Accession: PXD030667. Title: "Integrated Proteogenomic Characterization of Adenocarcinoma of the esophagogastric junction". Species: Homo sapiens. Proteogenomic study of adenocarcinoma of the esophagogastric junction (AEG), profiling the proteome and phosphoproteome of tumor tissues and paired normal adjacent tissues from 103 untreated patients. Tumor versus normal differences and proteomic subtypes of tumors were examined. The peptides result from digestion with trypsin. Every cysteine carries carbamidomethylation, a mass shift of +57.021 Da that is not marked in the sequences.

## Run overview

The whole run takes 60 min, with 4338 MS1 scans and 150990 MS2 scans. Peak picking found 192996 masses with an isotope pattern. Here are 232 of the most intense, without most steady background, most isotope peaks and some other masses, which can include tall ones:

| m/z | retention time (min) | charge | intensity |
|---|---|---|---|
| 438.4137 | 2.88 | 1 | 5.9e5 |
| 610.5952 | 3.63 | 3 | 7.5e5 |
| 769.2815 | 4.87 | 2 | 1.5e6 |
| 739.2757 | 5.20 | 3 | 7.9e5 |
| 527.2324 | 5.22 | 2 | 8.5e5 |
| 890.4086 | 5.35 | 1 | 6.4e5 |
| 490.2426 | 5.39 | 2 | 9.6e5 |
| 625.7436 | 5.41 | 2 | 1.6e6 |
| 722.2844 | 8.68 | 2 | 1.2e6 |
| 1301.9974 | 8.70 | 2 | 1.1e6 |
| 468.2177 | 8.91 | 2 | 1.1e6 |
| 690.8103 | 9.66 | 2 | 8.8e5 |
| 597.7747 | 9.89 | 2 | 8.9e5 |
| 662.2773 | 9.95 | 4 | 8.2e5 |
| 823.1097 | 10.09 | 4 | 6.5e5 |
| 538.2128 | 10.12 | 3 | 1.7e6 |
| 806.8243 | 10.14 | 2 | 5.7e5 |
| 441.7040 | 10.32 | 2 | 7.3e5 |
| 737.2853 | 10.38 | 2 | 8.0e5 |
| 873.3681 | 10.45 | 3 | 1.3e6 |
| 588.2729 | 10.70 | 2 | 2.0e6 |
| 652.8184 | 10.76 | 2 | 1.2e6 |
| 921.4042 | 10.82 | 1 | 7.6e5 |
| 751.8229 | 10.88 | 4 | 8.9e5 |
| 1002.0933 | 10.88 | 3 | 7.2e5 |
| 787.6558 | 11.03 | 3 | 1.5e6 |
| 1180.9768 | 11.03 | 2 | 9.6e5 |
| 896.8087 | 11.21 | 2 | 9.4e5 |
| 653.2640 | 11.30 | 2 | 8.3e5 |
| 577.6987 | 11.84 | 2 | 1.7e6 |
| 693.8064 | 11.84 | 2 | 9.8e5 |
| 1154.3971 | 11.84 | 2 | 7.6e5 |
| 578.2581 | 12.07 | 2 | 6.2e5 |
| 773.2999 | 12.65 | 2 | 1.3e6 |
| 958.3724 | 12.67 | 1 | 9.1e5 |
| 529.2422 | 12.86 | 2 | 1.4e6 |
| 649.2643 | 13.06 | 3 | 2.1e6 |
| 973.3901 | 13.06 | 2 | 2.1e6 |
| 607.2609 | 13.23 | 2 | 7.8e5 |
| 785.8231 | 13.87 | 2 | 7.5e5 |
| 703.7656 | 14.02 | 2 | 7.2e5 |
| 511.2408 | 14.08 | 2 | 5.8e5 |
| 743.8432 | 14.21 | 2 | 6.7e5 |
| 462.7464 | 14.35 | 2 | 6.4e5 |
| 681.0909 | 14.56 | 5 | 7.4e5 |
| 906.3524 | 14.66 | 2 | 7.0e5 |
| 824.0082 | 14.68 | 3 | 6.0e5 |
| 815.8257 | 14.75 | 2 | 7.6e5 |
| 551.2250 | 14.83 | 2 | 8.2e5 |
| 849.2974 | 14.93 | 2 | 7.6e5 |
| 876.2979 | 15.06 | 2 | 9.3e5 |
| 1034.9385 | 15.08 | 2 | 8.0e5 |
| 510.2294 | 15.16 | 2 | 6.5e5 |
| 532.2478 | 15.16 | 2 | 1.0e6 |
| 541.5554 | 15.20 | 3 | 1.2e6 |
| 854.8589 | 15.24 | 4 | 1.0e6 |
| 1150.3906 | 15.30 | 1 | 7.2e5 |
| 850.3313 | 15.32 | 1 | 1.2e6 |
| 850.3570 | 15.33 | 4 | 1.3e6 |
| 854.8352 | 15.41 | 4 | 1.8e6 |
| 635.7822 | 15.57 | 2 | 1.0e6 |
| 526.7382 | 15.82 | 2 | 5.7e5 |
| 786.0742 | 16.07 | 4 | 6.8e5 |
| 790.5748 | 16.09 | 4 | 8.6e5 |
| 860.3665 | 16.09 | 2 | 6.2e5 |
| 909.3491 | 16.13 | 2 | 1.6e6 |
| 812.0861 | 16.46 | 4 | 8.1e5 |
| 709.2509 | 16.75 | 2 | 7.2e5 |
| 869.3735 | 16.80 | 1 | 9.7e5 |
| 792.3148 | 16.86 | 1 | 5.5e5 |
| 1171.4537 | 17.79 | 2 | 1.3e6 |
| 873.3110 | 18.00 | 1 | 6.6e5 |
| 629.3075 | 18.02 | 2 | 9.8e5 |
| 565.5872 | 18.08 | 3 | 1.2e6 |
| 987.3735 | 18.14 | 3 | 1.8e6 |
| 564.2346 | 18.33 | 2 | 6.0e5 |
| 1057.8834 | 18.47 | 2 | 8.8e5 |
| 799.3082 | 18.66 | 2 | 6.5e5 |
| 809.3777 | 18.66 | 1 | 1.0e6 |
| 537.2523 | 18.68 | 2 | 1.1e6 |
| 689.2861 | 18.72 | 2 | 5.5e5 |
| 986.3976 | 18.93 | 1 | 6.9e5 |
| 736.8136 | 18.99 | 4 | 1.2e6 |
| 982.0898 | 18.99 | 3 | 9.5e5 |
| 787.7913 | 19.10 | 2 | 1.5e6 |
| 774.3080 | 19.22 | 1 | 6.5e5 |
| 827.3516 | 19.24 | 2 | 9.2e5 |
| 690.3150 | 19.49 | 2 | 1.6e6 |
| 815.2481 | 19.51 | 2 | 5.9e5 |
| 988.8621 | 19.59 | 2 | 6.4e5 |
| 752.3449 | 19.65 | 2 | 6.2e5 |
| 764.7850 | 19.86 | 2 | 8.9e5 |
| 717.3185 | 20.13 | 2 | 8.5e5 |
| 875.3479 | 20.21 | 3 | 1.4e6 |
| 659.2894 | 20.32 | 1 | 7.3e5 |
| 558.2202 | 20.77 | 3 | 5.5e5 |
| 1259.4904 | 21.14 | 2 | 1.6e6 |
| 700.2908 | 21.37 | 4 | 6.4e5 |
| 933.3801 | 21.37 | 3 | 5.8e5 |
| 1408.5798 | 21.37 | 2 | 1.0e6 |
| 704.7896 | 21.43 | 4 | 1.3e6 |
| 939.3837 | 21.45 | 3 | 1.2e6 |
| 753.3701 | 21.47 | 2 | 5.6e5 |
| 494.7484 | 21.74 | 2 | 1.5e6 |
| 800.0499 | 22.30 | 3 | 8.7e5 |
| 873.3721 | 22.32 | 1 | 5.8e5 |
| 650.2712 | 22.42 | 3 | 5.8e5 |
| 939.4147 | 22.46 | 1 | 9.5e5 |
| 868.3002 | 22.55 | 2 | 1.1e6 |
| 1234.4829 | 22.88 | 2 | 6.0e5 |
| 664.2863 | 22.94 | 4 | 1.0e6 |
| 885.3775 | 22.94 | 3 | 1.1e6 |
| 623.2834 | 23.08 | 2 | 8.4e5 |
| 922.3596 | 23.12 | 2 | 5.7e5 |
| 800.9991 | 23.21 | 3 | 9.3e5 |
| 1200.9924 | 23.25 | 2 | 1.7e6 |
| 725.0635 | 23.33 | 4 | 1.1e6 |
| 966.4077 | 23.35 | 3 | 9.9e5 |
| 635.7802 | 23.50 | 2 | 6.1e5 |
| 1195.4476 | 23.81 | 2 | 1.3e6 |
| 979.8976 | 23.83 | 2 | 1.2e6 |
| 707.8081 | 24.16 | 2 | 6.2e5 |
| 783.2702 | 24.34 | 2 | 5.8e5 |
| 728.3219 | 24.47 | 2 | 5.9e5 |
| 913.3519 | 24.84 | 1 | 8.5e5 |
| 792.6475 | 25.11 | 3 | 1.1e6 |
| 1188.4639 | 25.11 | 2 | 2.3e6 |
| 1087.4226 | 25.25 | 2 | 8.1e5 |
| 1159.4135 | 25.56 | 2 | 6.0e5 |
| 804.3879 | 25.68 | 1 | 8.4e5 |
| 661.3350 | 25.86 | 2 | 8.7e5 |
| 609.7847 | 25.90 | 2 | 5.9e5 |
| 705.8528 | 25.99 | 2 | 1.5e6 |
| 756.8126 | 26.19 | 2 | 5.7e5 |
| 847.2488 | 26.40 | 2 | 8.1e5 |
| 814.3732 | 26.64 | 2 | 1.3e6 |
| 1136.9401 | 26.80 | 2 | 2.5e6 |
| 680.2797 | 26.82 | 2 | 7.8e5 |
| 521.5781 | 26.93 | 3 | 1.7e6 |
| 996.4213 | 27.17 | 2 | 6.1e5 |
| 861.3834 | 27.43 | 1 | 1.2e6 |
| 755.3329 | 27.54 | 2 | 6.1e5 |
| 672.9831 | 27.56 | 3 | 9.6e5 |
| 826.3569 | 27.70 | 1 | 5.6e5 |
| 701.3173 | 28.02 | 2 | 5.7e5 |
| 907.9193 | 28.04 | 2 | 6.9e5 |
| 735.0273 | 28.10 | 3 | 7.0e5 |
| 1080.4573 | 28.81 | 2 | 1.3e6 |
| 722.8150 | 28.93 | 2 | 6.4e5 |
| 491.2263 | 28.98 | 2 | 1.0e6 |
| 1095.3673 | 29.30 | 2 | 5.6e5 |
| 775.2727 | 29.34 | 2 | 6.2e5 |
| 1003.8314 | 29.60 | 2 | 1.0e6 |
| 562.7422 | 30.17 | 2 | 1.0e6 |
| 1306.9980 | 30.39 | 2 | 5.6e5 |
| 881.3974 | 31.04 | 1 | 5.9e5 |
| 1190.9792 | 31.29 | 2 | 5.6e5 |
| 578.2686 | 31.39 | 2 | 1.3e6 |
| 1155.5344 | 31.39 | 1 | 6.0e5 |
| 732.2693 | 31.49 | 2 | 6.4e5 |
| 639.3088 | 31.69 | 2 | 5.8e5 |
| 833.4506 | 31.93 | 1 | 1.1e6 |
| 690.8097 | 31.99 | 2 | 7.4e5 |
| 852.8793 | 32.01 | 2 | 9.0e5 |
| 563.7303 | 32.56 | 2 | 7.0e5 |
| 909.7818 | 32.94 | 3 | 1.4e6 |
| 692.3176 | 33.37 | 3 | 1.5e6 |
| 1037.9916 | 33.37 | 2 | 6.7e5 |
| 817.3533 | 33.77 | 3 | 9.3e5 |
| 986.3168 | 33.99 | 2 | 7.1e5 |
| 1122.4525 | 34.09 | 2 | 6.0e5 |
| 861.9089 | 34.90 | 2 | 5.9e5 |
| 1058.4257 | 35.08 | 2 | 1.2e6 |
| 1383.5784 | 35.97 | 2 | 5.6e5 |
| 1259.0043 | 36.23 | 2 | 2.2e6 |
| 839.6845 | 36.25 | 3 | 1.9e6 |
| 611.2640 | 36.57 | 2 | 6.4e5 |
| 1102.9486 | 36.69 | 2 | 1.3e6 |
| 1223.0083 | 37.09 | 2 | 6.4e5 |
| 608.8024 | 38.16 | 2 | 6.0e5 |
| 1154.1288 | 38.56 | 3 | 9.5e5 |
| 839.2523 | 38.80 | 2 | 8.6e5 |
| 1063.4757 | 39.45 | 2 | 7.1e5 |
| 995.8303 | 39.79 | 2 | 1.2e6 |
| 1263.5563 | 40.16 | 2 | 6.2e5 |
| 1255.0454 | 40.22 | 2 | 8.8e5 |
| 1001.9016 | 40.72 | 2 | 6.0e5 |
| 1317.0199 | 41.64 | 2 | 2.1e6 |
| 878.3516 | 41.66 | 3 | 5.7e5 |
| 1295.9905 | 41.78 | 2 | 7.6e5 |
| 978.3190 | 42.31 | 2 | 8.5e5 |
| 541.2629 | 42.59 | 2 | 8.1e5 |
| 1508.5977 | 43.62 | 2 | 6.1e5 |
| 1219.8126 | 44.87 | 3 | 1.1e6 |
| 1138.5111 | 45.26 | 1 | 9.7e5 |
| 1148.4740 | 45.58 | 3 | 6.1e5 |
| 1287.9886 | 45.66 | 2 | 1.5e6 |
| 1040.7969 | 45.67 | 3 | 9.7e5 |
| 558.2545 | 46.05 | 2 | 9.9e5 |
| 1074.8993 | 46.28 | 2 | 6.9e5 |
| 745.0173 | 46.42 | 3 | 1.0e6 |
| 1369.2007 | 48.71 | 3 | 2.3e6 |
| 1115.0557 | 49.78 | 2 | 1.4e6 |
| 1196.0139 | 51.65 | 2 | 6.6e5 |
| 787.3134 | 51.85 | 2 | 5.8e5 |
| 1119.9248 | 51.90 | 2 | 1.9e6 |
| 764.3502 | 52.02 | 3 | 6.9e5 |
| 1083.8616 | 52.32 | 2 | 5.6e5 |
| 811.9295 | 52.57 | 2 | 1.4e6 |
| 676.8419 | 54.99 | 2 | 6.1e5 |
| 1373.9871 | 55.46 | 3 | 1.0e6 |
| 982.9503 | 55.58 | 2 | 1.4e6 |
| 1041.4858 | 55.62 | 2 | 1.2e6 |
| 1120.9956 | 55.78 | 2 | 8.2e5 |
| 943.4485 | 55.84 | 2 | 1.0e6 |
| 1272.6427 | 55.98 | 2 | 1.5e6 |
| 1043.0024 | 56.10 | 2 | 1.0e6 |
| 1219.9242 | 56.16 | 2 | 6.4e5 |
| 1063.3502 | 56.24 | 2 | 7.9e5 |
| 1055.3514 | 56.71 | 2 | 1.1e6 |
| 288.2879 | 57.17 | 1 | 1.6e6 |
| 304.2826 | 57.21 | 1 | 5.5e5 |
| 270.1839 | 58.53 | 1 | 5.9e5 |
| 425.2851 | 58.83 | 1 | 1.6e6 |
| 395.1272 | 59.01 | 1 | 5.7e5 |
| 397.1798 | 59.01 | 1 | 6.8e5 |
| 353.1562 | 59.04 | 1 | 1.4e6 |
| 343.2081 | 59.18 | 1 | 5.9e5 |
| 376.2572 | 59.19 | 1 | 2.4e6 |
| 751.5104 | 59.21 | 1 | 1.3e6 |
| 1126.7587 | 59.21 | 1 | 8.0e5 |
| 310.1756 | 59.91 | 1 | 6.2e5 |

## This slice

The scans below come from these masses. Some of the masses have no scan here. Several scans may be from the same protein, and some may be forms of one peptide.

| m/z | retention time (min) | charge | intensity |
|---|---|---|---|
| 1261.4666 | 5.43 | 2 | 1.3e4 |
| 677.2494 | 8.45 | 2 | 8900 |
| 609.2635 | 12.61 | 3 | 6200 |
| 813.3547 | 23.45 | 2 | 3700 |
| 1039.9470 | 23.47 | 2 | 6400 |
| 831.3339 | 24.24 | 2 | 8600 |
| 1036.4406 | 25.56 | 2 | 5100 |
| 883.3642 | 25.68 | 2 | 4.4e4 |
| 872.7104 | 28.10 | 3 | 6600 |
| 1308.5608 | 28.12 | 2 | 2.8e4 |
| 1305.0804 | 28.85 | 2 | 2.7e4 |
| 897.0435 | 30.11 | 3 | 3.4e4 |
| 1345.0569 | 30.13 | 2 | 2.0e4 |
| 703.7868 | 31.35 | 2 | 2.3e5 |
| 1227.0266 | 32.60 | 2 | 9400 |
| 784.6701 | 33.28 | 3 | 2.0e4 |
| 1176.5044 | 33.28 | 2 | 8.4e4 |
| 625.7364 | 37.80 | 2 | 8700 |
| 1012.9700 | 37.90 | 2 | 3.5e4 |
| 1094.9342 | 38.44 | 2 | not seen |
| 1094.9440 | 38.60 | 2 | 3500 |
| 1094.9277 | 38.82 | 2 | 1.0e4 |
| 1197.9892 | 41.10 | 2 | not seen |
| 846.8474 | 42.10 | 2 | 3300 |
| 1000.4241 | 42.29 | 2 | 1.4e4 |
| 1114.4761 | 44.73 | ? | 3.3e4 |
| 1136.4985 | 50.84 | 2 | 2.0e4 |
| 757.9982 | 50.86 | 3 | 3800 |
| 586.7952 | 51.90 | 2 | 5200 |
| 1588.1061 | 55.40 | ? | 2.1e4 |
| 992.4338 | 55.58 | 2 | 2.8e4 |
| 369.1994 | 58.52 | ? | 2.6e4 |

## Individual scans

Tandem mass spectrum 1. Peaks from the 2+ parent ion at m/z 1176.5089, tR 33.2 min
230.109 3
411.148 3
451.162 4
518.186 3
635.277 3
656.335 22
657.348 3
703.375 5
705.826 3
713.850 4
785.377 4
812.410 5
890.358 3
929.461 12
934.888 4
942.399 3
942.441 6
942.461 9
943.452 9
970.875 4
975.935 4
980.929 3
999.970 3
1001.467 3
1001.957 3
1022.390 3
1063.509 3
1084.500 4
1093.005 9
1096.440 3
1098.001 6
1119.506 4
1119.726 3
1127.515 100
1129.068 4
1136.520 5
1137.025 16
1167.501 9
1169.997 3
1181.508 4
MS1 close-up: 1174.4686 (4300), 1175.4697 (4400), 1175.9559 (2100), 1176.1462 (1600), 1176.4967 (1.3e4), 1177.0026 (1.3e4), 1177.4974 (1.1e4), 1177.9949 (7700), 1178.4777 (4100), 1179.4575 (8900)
Peak identities: y7 (703.38), y9 +PE (929.46), y12²⁺ +RPE (656.34), y13²⁺ +D (713.85), y18²⁺ (942.46), y19²⁺ +D (999.97), y20²⁺ +W (1093.01), y20-NH3²⁺ (1084.50), parent-H3PO4²⁺ (1127.52), parent-H2O²⁺ (1167.50)
ID: S[Phospho]WDSSSPVDRPEPEAASPTTR (prob. 0.90)

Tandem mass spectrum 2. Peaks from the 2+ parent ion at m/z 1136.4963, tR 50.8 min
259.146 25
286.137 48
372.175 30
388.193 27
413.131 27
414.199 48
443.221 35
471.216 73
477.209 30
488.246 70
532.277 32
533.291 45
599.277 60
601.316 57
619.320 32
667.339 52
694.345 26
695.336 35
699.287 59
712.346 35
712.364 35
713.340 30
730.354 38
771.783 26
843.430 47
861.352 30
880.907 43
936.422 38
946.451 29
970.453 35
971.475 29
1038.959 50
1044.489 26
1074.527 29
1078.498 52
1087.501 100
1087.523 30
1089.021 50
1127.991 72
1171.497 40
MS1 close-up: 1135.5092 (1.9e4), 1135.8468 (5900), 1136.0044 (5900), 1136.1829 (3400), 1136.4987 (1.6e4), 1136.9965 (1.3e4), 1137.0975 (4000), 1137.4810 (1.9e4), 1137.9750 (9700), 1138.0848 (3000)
Peak identities: y5 (699.29), y9 (1171.50), b3 +DGL (286.14), b4 +Q (414.20), b5 +G (471.22), b6 +Q (599.28), b7 +L (712.36), b9 +EE (970.45), y5-H3PO4 (601.32), y6-H3PO4 (730.35), y7-H3PO4 (843.43), y15-H3PO4²⁺ (880.91), b7-H2O (694.35), b7-NH3 (695.34), a5 (443.22), parent-H3PO4²⁺ (1087.50), parent-NH3²⁺ (1127.99), internal LEE (372.18)
ID: DGLQGQLEEMTELES[Phospho]PKCK (prob. 0.95)

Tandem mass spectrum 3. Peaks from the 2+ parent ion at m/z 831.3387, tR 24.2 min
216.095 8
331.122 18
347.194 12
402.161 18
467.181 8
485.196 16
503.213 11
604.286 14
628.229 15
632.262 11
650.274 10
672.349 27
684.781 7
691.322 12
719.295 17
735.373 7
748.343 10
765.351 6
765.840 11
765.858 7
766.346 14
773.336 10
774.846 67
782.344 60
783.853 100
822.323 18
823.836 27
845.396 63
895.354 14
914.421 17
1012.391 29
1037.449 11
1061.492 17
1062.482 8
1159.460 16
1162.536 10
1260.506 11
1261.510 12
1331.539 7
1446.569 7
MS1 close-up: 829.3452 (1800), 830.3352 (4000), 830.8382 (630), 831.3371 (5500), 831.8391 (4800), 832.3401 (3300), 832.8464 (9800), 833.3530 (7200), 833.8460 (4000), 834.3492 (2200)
Peak identities: y3 +AEK (347.19), y5 +EQ (604.29), y6 +S (691.32), y7 +G (748.34), y8 +P (845.40), y9 +S[Phospho] (1012.39), y10 +F (1159.46), y11 +T (1260.51), y12 +A (1331.54), y13 +D (1446.57), b2 +SQ (216.10), b3 +D (331.12), b4 +A (402.16), b6 +TF (650.27), y9-H3PO4 (914.42), y10-H3PO4 (1061.49), y11-H3PO4 (1162.54), b5-H2O (485.20), b6-H2O (632.26), b7-H3PO4 (719.30), parent-H3PO4²⁺ (782.34), parent-H2O²⁺ (822.32), y11 isotope (1261.51)
ID: SQDATFS[Phospho]PGSEQAEK (prob. 0.99)

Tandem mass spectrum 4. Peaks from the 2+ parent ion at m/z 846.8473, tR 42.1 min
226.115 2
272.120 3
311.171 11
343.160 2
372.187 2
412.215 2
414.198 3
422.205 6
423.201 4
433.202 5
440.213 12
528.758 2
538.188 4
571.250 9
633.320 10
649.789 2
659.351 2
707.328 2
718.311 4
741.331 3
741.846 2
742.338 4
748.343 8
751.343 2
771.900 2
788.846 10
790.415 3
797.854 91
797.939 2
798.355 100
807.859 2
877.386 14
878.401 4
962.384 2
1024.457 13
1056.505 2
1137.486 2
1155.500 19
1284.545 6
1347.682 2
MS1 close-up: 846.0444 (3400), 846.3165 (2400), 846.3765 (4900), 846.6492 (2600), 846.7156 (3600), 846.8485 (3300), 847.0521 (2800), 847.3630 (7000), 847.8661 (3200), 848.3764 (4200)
Peak identities: y3 +EER (433.20), y5 +TV (633.32), y6 +D (748.34), y7 +E (877.39), y8 +F (1024.46), y9 +M (1155.50), y10 +E (1284.55), b4 (538.19), y9-H2O (1137.49), y12-H3PO4²⁺ (741.33), b3-H3PO4 (311.17), b4-H3PO4 (440.21), b5-H3PO4 (571.25), b6-H3PO4 (718.31), b8-H3PO4 (962.38), parent-H3PO4²⁺ (797.85), parent-H3PO4²⁺ isotope (798.36)
ID: [Acetyl]-AS[Phospho]KEMFEDTVEER (prob. 0.99)

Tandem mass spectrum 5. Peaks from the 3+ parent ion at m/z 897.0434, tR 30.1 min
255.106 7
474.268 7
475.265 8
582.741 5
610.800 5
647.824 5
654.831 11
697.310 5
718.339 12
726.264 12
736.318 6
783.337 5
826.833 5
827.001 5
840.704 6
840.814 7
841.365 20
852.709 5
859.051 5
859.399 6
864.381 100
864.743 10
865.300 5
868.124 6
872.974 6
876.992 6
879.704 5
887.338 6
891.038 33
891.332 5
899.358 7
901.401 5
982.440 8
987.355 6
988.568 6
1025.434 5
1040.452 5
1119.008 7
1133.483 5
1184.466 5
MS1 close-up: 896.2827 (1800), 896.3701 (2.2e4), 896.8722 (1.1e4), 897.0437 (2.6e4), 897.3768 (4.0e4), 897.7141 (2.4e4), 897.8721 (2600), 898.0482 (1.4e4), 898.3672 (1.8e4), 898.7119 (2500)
Peak identities: y4 (474.27), y7 +AAS[Phospho] (783.34), y18²⁺ (982.44), b5 (726.26), b8 +SSS (987.36), parent-H3PO4³⁺ (864.38), parent-H2O³⁺ (891.04)
ID: TRS[Phospho]WDSSSPVDRPEPEAAS[Phospho]PTTR (prob. 0.40); alternatively T[Phospho]RSWDSSSPVDRPEPEAAS[Phospho]PTTR (prob. 0.15)
Too few site-determining ions to place the modification firmly.

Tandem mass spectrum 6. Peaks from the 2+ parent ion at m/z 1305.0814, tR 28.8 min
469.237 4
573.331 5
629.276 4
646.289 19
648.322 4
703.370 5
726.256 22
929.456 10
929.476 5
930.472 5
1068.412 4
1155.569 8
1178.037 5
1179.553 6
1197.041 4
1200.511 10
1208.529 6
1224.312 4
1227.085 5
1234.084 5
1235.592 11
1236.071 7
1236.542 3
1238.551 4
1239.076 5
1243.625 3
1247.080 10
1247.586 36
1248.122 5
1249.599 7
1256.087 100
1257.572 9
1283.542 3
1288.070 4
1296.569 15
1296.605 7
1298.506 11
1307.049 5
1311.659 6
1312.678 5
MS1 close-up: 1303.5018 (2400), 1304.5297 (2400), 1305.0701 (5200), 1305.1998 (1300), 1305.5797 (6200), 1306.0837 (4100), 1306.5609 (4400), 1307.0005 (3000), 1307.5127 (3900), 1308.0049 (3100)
Peak identities: y7 (703.37), y9 +PE (929.48), y11 +PE (1155.57), y12 +R (1311.66), b5 (646.29), b11 (1298.51), b5-NH3 (629.28), b11-H3PO4 (1200.51), parent-H3PO4²⁺ (1256.09), parent-NH3²⁺ (1296.57), y9 isotope (930.47)
ID: TRSWDSSS[Phospho]PVDRPEPEAASPTTR (prob. 0.30); alternatively TRSWDS[Phospho]SSPVDRPEPEAASPTTR (prob. 0.10); alternatively TRSWDSS[Phospho]SPVDRPEPEAASPTTR (prob. 0.10); alternatively TRS[Phospho]WDSSSPVDRPEPEAASPTTR (prob. 0.05)
Too few site-determining ions to place the modification firmly.

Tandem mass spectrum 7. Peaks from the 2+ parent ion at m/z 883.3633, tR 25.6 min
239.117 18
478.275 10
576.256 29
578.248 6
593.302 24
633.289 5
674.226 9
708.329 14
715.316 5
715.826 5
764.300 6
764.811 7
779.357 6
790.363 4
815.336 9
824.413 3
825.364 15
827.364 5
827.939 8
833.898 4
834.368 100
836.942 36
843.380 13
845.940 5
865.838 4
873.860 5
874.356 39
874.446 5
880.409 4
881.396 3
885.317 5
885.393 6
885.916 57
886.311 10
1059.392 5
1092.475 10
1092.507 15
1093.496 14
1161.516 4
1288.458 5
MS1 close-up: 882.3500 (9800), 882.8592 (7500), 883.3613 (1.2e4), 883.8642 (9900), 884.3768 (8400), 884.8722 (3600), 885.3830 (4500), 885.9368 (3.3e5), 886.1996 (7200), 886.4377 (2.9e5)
Peak identities: y4 (478.28), y5 +D (593.30), b6 (674.23), b8 +PD (886.31), parent-H2O²⁺ (873.86), parent-NH3²⁺ (874.36)
ID: HTGPNS[Phospho]PDTANDGFVR selected as M+1 (prob. 0.85)

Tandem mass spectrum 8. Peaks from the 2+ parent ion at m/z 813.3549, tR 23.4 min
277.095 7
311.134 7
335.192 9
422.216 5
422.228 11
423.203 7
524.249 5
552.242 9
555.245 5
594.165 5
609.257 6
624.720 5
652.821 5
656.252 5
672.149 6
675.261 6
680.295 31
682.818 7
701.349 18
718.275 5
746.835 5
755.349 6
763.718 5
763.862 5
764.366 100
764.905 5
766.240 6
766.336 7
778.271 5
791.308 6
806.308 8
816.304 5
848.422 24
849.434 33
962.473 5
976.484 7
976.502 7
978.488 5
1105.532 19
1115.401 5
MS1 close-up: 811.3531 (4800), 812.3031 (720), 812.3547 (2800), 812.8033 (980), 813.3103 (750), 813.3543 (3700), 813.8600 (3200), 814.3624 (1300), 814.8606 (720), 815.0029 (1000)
Peak identities: y3 +TSK (335.19), y4 +S (422.23), y8 (848.42), y9 +Q (976.50), y10 +E (1105.53), y12²⁺ +QA (652.82), y13²⁺ +P (701.35), b7 (778.27), b5-H3PO4 (423.20), b6-H3PO4 (552.24), b7-H3PO4 (680.30), parent-H3PO4²⁺ (764.37)
ID: GS[Phospho]PQAEQPSLESTSK (prob. 0.99)

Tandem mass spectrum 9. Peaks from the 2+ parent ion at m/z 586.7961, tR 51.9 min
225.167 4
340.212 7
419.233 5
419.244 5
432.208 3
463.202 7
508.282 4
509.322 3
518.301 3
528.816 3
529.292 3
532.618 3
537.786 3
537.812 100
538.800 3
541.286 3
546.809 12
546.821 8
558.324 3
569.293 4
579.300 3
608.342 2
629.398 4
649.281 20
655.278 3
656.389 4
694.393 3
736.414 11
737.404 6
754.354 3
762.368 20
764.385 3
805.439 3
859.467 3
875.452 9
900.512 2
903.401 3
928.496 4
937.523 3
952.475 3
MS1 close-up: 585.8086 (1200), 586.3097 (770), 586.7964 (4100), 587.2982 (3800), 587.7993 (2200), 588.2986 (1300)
Peak identities: y3 +PFR (419.23), y4 +V (518.30), y7 +S[Phospho]FA (903.40), b6 (754.35), parent-H3PO4²⁺ (537.81)
ID: RLS[Phospho]FAVPFR (prob. 0.99)

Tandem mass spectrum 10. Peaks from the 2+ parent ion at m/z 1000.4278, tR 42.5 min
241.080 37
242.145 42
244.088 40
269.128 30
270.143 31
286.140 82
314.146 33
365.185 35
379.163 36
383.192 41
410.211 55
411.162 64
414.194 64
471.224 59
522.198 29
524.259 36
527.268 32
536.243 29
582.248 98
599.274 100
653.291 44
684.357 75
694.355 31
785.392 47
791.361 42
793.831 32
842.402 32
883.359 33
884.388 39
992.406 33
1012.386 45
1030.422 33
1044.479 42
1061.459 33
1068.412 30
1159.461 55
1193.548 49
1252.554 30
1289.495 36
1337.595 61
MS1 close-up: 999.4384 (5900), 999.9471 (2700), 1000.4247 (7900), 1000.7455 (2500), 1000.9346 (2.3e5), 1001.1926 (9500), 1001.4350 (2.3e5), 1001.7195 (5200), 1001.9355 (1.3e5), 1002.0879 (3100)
Relative to scan 2, the neutral mass is about 272.14 Da lighter. Shared peaks include that scan's b3, b4, b5 and b6.
Peak identities: y3 +S[Phospho]PK (411.16), y5 +LE (653.29), y8 +M[Oxidation]TE (1030.42), y9 +E (1159.46), y13²⁺ (793.83), b3 +DGL (286.14), b4 +Q (414.19), b5 +G (471.22), b6 +Q (599.27), y4-H2O (522.20), y6-H3PO4 (684.36), y7-H3PO4 (785.39), y8-H2O (1012.39), y11-CH4SO (1337.60), b6-NH3 (582.25), b7-H2O (694.36), internal QGQ (314.15)
ID: DGLQGQLEEM[Oxidation]TELES[Phospho]PK (prob. 0.99)

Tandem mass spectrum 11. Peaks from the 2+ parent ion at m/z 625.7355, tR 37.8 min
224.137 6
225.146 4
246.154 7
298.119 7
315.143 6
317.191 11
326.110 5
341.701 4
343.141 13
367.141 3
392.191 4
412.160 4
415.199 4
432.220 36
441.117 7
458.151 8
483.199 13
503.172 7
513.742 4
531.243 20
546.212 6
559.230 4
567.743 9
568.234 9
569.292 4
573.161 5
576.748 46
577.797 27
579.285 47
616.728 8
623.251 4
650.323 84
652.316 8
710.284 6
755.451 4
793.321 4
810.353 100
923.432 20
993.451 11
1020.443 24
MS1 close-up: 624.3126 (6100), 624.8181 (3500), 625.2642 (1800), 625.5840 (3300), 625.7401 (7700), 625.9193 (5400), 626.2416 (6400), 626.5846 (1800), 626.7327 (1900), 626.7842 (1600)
Peak identities: y2 +AR (246.15), y3 +A (317.19), y4 +D (432.22), y5 +F (579.29), y6 +A (650.32), y7 +C (810.35), y8 +L (923.43), b3 +CS[Phospho]L (441.12), y7-NH3 (793.32), b3-H3PO4 (343.14), b4-H3PO4 (503.17), parent-H3PO4²⁺ (576.75), parent-H2O²⁺ (616.73)
ID: CS[Phospho]LCAFDAAR (prob. 0.99)

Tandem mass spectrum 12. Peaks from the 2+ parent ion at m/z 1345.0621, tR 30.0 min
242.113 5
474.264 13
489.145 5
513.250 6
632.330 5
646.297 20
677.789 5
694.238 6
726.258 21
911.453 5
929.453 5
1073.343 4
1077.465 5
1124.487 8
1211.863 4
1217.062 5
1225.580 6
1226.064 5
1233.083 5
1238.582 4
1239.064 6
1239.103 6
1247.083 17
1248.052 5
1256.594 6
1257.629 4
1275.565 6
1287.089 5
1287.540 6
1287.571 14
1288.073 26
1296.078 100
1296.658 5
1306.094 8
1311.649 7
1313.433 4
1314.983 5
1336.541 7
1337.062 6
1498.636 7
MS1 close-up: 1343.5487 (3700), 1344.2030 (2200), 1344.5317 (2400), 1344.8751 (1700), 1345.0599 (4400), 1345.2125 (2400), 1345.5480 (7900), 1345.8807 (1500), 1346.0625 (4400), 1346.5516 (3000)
Peak identities: y4 (474.26), y6 +AS (632.33), y9 +PEA (929.45), y12 +RPE (1311.65), b5 (726.26), y9-H2O (911.45), y20-NH3²⁺ (1124.49), b4-H3PO4 (513.25), parent-H3PO4²⁺ (1296.08), parent-NH3²⁺ (1336.54)
ID: TRS[Phospho]WDSSS[Phospho]PVDRPEPEAASPTTR (prob. 0.15); alternatively TRSWDSS[Phospho]S[Phospho]PVDRPEPEAASPTTR (prob. 0.15); alternatively T[Phospho]RSWDSSS[Phospho]PVDRPEPEAASPTTR (prob. 0.10); alternatively TRSWDS[Phospho]SS[Phospho]PVDRPEPEAASPTTR (prob. 0.10)
Too few site-determining ions to place the modification firmly.

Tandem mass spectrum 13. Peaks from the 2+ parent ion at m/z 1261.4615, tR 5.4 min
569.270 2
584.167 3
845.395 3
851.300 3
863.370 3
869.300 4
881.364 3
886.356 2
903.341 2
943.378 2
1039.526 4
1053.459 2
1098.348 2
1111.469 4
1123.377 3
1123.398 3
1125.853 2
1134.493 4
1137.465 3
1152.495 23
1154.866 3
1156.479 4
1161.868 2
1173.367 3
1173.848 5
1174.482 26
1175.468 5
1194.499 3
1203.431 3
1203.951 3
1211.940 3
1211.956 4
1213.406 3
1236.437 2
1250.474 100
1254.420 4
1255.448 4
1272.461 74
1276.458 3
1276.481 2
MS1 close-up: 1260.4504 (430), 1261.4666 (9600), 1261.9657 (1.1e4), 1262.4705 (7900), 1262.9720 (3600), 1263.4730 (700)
Peak identities: none made
ID: no confident match

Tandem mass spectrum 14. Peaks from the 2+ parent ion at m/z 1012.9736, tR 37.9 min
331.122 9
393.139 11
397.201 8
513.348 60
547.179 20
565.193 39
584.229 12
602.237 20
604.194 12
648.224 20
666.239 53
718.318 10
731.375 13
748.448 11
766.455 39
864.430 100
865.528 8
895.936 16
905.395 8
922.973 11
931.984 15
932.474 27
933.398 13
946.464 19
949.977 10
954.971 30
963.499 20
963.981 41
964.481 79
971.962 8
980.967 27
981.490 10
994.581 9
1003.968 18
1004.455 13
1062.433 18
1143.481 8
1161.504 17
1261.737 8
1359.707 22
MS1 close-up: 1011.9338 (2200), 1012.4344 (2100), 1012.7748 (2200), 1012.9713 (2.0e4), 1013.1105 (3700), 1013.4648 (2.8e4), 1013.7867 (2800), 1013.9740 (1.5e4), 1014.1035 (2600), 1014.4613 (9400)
Peak identities: y4 (513.35), y7 +PSS[Phospho] (864.43), y8 +V (963.50), y12 (1359.71), y17²⁺ (895.94), b4 (393.14), b6 +GD (565.19), b7 +T (666.24), b10 +PGL (933.40), b11 +E (1062.43), b12 +V (1161.50), y7-H3PO4 (766.46), y8-H3PO4 (865.53), y8-NH3 (946.46), y9-H3PO4 (994.58), y12-H3PO4 (1261.74), b6-H2O (547.18), b7-CH4SO (602.24), b7-H2O (648.22), b12-H2O (1143.48), a10 (905.40), parent-H3PO4²⁺ (963.98), parent-CH4SO²⁺ (980.97), parent-H2O²⁺ (1003.97), parent-NH3²⁺ (1004.46), internal GTGD (331.12), parent-H3PO4²⁺ isotope (964.48)
ID: SM[Oxidation]GTGDTPGLEVPSS[Phospho]PLRK (prob. 0.85); alternatively SM[Oxidation]GTGDTPGLEVPS[Phospho]SPLRK (prob. 0.05)
Too few site-determining ions to place the modification firmly.

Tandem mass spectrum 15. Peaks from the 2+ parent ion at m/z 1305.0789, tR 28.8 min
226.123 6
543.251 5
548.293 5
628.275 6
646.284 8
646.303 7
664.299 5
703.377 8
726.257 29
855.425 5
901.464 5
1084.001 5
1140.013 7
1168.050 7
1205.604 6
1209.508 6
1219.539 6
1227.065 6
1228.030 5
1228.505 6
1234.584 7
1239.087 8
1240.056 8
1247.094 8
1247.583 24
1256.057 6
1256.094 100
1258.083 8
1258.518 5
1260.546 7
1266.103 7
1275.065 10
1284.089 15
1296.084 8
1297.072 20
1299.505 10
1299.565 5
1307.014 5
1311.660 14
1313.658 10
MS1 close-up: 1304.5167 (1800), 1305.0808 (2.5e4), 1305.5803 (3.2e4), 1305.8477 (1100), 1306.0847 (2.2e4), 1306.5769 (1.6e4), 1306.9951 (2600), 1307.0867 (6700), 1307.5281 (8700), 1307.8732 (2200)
Peak identities: y7 (703.38), y12 (1311.66), y16²⁺ (855.43), b5 (726.26), y20-H2O²⁺ (1084.00), b5-H3PO4 (628.28), b22-NH3²⁺ (1209.51), parent-H3PO4²⁺ (1256.09), parent-H2O²⁺ (1296.08)
ID: TRS[Phospho]WDSSSPVDRPEPEAASPTTR (prob. 0.30); alternatively T[Phospho]RSWDSSSPVDRPEPEAASPTTR (prob. 0.20); alternatively TRSWDSS[Phospho]SPVDRPEPEAASPTTR (prob. 0.05)
Too few site-determining ions to place the modification firmly.

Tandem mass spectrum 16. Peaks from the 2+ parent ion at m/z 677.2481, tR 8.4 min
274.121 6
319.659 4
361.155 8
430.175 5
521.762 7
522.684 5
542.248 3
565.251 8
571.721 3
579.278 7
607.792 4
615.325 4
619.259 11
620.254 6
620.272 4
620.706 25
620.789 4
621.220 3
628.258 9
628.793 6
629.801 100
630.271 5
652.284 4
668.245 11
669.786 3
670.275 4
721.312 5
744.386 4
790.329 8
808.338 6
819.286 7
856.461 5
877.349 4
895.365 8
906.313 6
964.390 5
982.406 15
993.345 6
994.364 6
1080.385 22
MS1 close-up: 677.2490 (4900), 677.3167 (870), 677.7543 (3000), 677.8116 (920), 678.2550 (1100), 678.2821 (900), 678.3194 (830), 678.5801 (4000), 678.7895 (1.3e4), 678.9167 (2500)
Peak identities: y5 (565.25), y6 +S (652.28), y7 +S[Phospho] (819.29), y8 +S (906.31), y9 +S (993.35), y10 +S (1080.39), y11²⁺ +C (620.71), b2 +LC (274.12), b3 +S (361.16), y7-H3PO4 (721.31), y8-H3PO4 (808.34), y9-H3PO4 (895.37), y10-H3PO4 (982.41), y11-H3PO4²⁺ (571.72), b4-H2O (430.18), b10-H3PO4 (994.36), parent-H3PO4²⁺ (628.26), parent-H2O²⁺ (668.25)
ID: LCSSSS[Phospho]SDTSSR (prob. 0.80); alternatively LCSSSSS[Phospho]DTSSR (prob. 0.10)
Too few site-determining ions to place the modification firmly.

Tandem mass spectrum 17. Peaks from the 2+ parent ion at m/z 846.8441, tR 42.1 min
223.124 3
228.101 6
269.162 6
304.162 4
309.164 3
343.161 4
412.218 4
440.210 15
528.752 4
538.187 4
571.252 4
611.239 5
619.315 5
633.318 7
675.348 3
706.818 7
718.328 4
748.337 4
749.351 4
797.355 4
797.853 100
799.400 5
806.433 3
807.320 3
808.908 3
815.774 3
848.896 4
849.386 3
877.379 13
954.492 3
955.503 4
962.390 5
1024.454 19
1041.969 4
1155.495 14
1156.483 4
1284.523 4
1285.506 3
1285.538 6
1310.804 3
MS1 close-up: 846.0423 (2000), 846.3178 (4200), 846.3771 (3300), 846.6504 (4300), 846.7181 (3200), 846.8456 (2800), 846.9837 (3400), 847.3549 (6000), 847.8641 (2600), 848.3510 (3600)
The same precursor as scan 4 and at about the same time. Shared peaks include that scan's b4, y5, y6, y7, y8, y9 and y10.
Peak identities: y2 +ER (304.16), y5 +TVE (633.32), y6 +D (748.34), y7 +E (877.38), y8 +F (1024.45), y9 +M (1155.50), y10 +E (1284.52), y11²⁺ +K (706.82), b4 (538.19), b4-H3PO4 (440.21), b5-H3PO4 (571.25), b6-H3PO4 (718.33), b8-H3PO4 (962.39), parent-H3PO4²⁺ (797.85)
ID: [Acetyl]-AS[Phospho]KEMFEDTVEER (prob. 0.99)

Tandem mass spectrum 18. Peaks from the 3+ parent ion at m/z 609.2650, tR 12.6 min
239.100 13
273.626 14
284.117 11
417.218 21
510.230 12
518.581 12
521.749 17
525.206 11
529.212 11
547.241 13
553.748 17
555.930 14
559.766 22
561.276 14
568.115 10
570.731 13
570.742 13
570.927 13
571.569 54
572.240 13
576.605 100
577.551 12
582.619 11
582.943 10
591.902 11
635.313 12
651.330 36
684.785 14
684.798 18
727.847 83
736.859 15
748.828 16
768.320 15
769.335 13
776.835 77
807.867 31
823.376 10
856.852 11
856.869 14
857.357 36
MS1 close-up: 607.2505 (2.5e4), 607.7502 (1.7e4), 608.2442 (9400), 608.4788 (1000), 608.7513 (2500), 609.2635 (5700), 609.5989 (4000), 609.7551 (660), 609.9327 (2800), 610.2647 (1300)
Peak identities: y4 (417.22), y6 +PH (651.33), y10²⁺ (570.74), y14²⁺ (776.84), y15²⁺ +C (856.85), y15³⁺ (571.57), b7 (823.38), y10-H3PO4²⁺ (521.75), y12-H3PO4²⁺ (635.31), y14-H3PO4²⁺ (727.85), y14-NH3²⁺ (768.32), y15-H3PO4²⁺ (807.87), b13-H3PO4²⁺ (684.80), b14-H3PO4²⁺ (748.83), parent-H3PO4³⁺ (576.61)
ID: LCGQNLHGQS[Phospho]PHGQGR (prob. 0.90)

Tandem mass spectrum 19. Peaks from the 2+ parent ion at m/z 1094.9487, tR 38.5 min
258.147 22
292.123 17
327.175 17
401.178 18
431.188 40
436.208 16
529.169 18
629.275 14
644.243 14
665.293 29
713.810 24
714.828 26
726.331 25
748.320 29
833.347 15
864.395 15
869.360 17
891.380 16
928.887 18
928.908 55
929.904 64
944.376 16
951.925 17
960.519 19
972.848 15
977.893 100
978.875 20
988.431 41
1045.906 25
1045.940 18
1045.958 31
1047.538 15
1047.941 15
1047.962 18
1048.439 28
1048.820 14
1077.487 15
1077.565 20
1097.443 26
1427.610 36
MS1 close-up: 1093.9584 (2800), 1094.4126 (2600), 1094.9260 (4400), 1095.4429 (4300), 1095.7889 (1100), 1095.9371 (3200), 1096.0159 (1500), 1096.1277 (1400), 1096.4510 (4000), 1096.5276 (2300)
Peak identities: y7 (891.38), y8 +P (988.43), y11²⁺ +PED (665.29), y12²⁺ +P (713.81), y16²⁺ (977.89), y2-H2O (258.15), y13-H3PO4²⁺ (748.32), y16-H3PO4²⁺ (928.91), parent-H3PO4²⁺ (1045.96), internal PTYS[Phospho] (529.17)
ID: AYPTYS[Phospho]PPEDPEEEEVEK (prob. 0.90)

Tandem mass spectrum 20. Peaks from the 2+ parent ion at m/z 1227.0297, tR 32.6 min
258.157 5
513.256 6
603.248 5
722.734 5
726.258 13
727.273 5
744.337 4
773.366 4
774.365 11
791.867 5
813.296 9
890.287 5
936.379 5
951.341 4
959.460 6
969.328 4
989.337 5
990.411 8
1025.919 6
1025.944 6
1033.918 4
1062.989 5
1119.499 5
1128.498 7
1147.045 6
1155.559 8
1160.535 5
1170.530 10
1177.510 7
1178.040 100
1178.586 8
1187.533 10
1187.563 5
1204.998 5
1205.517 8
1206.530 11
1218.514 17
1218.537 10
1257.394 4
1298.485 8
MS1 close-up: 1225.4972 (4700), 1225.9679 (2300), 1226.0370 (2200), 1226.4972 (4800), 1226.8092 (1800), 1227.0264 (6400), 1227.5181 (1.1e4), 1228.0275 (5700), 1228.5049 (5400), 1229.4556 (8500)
Peak identities: y8 (773.37), y11 +RPE (1155.56), b2 +TR (258.16), b5 +S[Phospho]WD (726.26), b6 +S (813.30), b11 (1298.49), b4-H3PO4 (513.26), b8-H2O (969.33), b14-H3PO4²⁺ (791.87), parent-H3PO4²⁺ (1178.04), parent-NH3²⁺ (1218.51)
ID: TRS[Phospho]WDSSSPVDRPEPEAASPTT (prob. 0.75); alternatively T[Phospho]RSWDSSSPVDRPEPEAASPTT (prob. 0.05)
Too few site-determining ions to place the modification firmly.

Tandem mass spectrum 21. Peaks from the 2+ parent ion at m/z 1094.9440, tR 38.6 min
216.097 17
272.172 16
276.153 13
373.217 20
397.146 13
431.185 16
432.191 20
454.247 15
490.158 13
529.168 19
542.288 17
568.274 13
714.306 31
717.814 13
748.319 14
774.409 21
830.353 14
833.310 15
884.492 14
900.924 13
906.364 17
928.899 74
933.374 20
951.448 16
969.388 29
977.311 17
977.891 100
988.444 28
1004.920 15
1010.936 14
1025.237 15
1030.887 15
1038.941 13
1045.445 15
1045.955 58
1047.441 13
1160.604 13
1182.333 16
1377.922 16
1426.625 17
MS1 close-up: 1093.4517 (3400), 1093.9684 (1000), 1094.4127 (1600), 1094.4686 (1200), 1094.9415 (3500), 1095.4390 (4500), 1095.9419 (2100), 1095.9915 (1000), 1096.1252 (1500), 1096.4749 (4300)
Peak identities: y2 +EK (276.15), y8 (988.44), y12 (1426.63), y16²⁺ (977.89), y13-H3PO4²⁺ (748.32), y16-H3PO4²⁺ (928.90), y16-NH3²⁺ (969.39), parent-H3PO4²⁺ (1045.96), internal PTYS[Phospho] (529.17)
ID: AYPTYS[Phospho]PPEDPEEEEVEK (prob. 0.90)

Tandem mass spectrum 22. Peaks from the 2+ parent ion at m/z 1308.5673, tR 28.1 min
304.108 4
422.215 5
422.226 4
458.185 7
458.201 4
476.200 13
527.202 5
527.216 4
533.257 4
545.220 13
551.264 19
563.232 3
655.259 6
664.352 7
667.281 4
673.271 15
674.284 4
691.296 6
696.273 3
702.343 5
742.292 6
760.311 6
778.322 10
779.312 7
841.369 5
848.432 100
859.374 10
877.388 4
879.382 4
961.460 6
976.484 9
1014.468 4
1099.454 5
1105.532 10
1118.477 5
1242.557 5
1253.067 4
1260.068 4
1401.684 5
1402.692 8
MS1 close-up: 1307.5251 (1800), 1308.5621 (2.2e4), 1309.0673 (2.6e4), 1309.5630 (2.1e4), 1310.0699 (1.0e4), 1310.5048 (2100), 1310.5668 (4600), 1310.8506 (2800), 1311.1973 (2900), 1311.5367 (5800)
Against scan 8, this peptide measures about 990.42 Da heavier. Shared peaks include scan 8's y4, y8, y9 and y10.
Peak identities: y4 (422.23), y5 +E (551.26), y6 +L (664.35), y8 +PS (848.43), y9 +Q (976.48), y10 +E (1105.53), y13 +PQA (1401.68), b3 +DTS (304.11), b5 +AT (476.20), b6 +S (563.23), b7 +Q (691.30), b8 +S (778.32), b9 +V (877.39), y5-H2O (533.26), y24-NH3²⁺ (1242.56), b5-H2O (458.19), b6-H2O (545.22), b7-H2O (673.27), b8-H2O (760.31), b9-H2O (859.37), y13 isotope (1402.69)
ID: DTSATSQSVNGS[Phospho]PQAEQPSLESTSK (prob. 0.98)

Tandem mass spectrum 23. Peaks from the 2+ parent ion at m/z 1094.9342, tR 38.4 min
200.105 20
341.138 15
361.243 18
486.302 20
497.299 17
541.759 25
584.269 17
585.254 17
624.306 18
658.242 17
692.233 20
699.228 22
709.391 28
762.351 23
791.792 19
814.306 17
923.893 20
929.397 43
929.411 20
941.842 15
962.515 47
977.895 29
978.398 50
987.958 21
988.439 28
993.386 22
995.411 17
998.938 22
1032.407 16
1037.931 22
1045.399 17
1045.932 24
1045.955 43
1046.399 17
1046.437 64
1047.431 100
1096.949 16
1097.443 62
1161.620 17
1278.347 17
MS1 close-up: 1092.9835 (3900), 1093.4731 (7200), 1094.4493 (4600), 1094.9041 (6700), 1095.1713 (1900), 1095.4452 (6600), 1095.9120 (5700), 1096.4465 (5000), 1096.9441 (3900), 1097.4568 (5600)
Peak identities: y6 (762.35), y8 +PE (988.44), y16²⁺ (977.90), parent-H3PO4²⁺ (1045.96), y16²⁺ isotope (978.40)
ID: AYPTYS[Phospho]PPEDPEEEEVEK (prob. 0.55)

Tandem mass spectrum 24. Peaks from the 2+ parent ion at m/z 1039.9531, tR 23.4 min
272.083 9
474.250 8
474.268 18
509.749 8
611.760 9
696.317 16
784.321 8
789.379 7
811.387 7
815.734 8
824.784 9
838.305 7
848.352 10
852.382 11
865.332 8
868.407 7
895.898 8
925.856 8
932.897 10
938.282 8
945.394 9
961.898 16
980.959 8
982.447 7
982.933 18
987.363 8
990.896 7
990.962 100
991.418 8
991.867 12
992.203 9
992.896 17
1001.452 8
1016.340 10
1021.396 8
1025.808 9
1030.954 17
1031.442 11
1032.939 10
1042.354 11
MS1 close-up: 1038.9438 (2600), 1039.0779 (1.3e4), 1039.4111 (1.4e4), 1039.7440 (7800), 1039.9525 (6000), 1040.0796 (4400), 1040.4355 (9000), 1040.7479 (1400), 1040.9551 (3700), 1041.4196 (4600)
Peak identities: y4 (474.27), y12²⁺ (696.32), y18²⁺ (982.45), y9-H2O (991.42), b3-H2O (272.08), parent-H3PO4²⁺ (990.96), parent-H2O²⁺ (1030.95), parent-NH3²⁺ (1031.44)
ID: DSSSPVDRPEPEAAS[Phospho]PTTR (prob. 0.60)

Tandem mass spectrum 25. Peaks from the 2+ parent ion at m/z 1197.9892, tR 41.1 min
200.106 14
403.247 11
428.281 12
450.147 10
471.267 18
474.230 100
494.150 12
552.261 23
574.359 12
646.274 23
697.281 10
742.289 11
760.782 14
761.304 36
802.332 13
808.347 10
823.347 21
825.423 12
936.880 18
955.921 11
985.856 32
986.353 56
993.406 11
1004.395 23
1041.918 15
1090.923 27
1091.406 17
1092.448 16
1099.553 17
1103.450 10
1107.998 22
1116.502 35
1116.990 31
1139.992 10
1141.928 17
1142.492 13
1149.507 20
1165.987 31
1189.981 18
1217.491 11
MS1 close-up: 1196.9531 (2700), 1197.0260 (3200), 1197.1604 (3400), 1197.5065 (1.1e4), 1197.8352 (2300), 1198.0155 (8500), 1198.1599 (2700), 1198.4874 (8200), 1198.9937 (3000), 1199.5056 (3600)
Peak identities: y4 (474.23), y6 +GD (646.27), y7 +D (761.30), y9 +DQ (1004.40), y10 +V (1103.45), y11 +N (1217.49), y17²⁺ (985.86), y19²⁺ +PL (1090.92), y17-H3PO4²⁺ (936.88), y18-H3PO4²⁺ (993.41), y19-H3PO4²⁺ (1041.92), y20-H3PO4²⁺ (1092.45), internal PLPED (552.26), y17²⁺ isotope (986.35)
ID: LTPLPEDNS[Phospho]MNVDQDGDPSDR (prob. 0.99)

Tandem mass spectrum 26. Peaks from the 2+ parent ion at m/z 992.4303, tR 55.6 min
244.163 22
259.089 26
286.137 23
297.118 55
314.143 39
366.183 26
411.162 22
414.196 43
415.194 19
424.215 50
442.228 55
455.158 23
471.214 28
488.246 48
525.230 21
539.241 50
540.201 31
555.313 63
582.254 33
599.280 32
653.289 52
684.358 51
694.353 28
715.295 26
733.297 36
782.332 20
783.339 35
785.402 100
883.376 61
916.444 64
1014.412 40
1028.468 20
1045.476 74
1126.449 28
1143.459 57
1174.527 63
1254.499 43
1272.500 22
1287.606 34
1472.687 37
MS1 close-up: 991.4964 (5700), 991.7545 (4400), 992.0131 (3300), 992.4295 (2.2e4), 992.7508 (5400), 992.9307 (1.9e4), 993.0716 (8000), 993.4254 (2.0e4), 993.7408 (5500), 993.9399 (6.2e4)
Against scan 10, this peptide measures about 16.00 Da lighter. Shared peaks include that scan's b3, b4, b5, b6, y3 and y5. Moved by the same mass: scan 10's y8 to 1014.41, y9 to 1143.46.
Peak identities: y2 +PK (244.16), y3 +S[Phospho] (411.16), y4 +E (540.20), y5 +L (653.29), y6 +E (782.33), y7 +T (883.38), y8 +M (1014.41), y9 +E (1143.46), y10 +E (1272.50), b3 +DGL (286.14), b4 +Q (414.20), b5 +G (471.21), b6 +Q (599.28), y4-H3PO4 (442.23), y5-H3PO4 (555.31), y6-H3PO4 (684.36), y7-H3PO4 (785.40), y8-H3PO4 (916.44), y9-H3PO4 (1045.48), y9-NH3 (1126.45), y10-H3PO4 (1174.53), y10-H2O (1254.50), y11-H3PO4 (1287.61), y13-H3PO4 (1472.69), b6-NH3 (582.25), b7-H2O (694.35), internal EE (259.09), internal QGQ (314.14)
ID: DGLQGQLEEMTELES[Phospho]PK (prob. 0.99)

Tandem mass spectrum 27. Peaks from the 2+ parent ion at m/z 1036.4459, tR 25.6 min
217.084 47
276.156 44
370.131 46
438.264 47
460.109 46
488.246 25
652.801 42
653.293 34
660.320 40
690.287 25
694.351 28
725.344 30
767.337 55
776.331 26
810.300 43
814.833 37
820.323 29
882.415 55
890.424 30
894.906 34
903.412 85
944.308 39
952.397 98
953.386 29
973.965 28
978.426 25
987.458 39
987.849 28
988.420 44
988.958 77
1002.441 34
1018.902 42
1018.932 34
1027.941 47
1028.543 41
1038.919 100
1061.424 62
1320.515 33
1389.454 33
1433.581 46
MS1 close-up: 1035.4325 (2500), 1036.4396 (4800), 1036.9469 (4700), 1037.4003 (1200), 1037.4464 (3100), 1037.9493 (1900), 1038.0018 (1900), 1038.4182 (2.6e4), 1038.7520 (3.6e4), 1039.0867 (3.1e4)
Peak identities: y2 +EK (276.16), y6 (660.32), y9 +PHS[Phospho] (1061.42), y17²⁺ (952.40), b9 (882.42), y17-H3PO4²⁺ (903.41), parent-H3PO4²⁺ (987.46)
ID: PAPEASSLEEPHS[Phospho]PETGEK (prob. 0.65)

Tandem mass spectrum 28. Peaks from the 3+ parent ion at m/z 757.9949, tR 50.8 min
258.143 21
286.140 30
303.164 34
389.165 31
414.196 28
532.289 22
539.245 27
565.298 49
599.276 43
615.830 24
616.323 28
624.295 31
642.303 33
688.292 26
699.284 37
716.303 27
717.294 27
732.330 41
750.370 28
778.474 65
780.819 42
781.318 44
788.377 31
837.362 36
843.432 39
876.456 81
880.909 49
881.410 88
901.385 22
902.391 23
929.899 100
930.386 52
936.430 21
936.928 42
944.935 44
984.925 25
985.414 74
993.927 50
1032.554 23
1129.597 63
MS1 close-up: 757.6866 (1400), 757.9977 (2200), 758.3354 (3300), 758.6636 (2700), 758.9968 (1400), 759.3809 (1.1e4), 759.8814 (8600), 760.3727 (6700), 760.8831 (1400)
Same neutral mass as scan 2, in a different charge state and at about the same time. Recurring here: that scan's b3, b4, b6 and y5.
Peak identities: y4 (532.29), y5 +S[Phospho] (699.28), y11²⁺ (716.30), y12²⁺ +E (780.82), y13²⁺ +L (837.36), y14²⁺ +Q (901.39), y15²⁺ +G (929.90), y16²⁺ +Q (993.93), b3 +DGL (286.14), b4 +Q (414.20), b6 +GQ (599.28), y7-H3PO4 (843.43), y13-H3PO4²⁺ (788.38), y15-H3PO4²⁺ (880.91), y16-H3PO4²⁺ (944.94), y16-H2O²⁺ (984.93), y16-NH3²⁺ (985.41), a3 (258.14), y12²⁺ isotope (781.32), y15-H3PO4²⁺ isotope (881.41)
ID: DGLQGQLEEMTELES[Phospho]PKCK (prob. 0.99)

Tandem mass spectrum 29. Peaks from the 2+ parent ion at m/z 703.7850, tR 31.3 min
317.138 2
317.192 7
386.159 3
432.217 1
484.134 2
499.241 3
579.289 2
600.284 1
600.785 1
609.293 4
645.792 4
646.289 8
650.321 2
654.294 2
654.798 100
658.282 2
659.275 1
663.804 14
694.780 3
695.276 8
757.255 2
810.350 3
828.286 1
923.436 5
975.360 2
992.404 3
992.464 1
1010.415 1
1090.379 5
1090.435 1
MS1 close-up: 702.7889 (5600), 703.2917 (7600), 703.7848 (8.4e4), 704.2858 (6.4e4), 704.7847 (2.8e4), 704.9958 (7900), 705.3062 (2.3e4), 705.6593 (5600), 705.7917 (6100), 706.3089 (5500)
Against scan 11, the neutral mass is about 156.10 Da heavier. Shared peaks include that scan's y3, y4, y5, y6, y7 and y8.
Peak identities: y3 +AAR (317.19), y4 +D (432.22), y5 +F (579.29), y6 +A (650.32), y7 +C (810.35), y8 +L (923.44), y9 +S[Phospho] (1090.44), b2 +RC (317.14), b3 +S[Phospho] (484.13), b5 +LC (757.26), b6 +A (828.29), b7 +F (975.36), b8 +D (1090.38), y9-H3PO4 (992.46), b3-H3PO4 (386.16), b4-H3PO4 (499.24), b5-H3PO4 (659.28), b8-H3PO4 (992.40), parent-H3PO4²⁺ (654.80), parent-H2O²⁺ (694.78), parent-NH3²⁺ (695.28)
ID: RCS[Phospho]LCAFDAAR (prob. 0.99)

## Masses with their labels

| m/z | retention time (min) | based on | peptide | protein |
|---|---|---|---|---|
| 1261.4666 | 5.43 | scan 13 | no label | - |
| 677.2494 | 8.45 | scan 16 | LCSSSS[Phospho]SDTSSR (site uncertain) | ZC3HC1 |
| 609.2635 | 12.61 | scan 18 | LCGQNLHGQS[Phospho]PHGQGR | CBFA2T2 |
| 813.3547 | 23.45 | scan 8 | GS[Phospho]PQAEQPSLESTSK | ZC3HC1 |
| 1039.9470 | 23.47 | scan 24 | DSSSPVDRPEPEAAS[Phospho]PTTR (uncertain) | ZC3HC1, if the peptide is right |
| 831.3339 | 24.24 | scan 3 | SQDATFS[Phospho]PGSEQAEK | ZC3HC1 |
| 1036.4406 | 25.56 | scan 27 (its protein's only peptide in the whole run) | PAPEASSLEEPHS[Phospho]PETGEK (uncertain) | AMER1, if the peptide is right (rests on one peptide) |
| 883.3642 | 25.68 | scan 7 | HTGPNS[Phospho]PDTANDGFVR selected as M+1 | HNRNPH1 (or a close relative) |
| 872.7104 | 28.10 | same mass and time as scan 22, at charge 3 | DTSATSQSVNGS[Phospho]PQAEQPSLESTSK | ZC3HC1 |
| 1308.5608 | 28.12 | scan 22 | DTSATSQSVNGS[Phospho]PQAEQPSLESTSK | ZC3HC1 |
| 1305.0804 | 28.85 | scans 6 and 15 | TRS[Phospho]WDSSSPVDRPEPEAASPTTR (only a guess) | ZC3HC1, if the peptide is right |
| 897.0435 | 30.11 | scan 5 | TRS[Phospho]WDSSSPVDRPEPEAAS[Phospho]PTTR (only a guess) | ZC3HC1, if the peptide is right |
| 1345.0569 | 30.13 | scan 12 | TRS[Phospho]WDSSS[Phospho]PVDRPEPEAASPTTR (only a guess) | ZC3HC1, if the peptide is right |
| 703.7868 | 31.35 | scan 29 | RCS[Phospho]LCAFDAAR | KRTCAP3 (or a close relative) |
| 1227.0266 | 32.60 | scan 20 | TRS[Phospho]WDSSSPVDRPEPEAASPTT (uncertain) | ZC3HC1, if the peptide is right |
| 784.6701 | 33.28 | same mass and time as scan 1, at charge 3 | S[Phospho]WDSSSPVDRPEPEAASPTTR | ZC3HC1 |
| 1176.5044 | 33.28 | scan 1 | S[Phospho]WDSSSPVDRPEPEAASPTTR | ZC3HC1 |
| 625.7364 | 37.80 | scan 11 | CS[Phospho]LCAFDAAR | KRTCAP3 (or a close relative) |
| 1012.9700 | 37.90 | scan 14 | SM[Oxidation]GTGDTPGLEVPSS[Phospho]PLRK (site uncertain) | ZC3HC1 |
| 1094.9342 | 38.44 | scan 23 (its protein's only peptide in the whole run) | AYPTYS[Phospho]PPEDPEEEEVEK (uncertain) | AMER1, if the peptide is right (rests on one peptide) |
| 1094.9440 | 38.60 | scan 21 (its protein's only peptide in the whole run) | AYPTYS[Phospho]PPEDPEEEEVEK | AMER1 (rests on one peptide) |
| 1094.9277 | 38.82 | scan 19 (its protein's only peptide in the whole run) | AYPTYS[Phospho]PPEDPEEEEVEK | AMER1 (rests on one peptide) |
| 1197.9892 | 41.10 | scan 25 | LTPLPEDNS[Phospho]MNVDQDGDPSDR | PRKDC |
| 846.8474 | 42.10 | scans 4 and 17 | [Acetyl]-AS[Phospho]KEMFEDTVEER | RBBP7 |
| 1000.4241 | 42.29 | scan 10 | DGLQGQLEEM[Oxidation]TELES[Phospho]PK | KRTCAP3 (or a close relative) |
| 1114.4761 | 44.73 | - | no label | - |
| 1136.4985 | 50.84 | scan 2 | DGLQGQLEEMTELES[Phospho]PKCK | KRTCAP3 (or a close relative) |
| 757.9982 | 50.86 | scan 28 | DGLQGQLEEMTELES[Phospho]PKCK | KRTCAP3 (or a close relative) |
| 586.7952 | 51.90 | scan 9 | RLS[Phospho]FAVPFR | PRKDC |
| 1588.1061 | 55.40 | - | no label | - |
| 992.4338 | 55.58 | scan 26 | DGLQGQLEEMTELES[Phospho]PK | KRTCAP3 (or a close relative) |
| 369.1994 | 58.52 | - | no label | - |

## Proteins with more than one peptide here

- Scans 1, 3, 8, 14, 16 and 22: 6 peptides of Zinc finger C3HC-type protein 1 (ZC3HC1, Q86WB0). These scans cover residues 51-75, 329-343, 354-374, 381-399 and 405-416 of its 502 residues. Scans 5, 6, 12, 15, 20 and 24 may belong here too.
- Scans 2, 10, 11, 26, 28 and 29: 4 peptides of Keratinocyte-associated protein 3 (KRTCAP3, Q53RY4). These scans cover residues 3-13 and 200-218 of its 240 residues.
- Scans 9 and 25: 2 peptides of DNA-dependent protein kinase catalytic subunit (PRKDC, P78527). These scans cover residues 891-899 and 3197-3217 of its 4128 residues.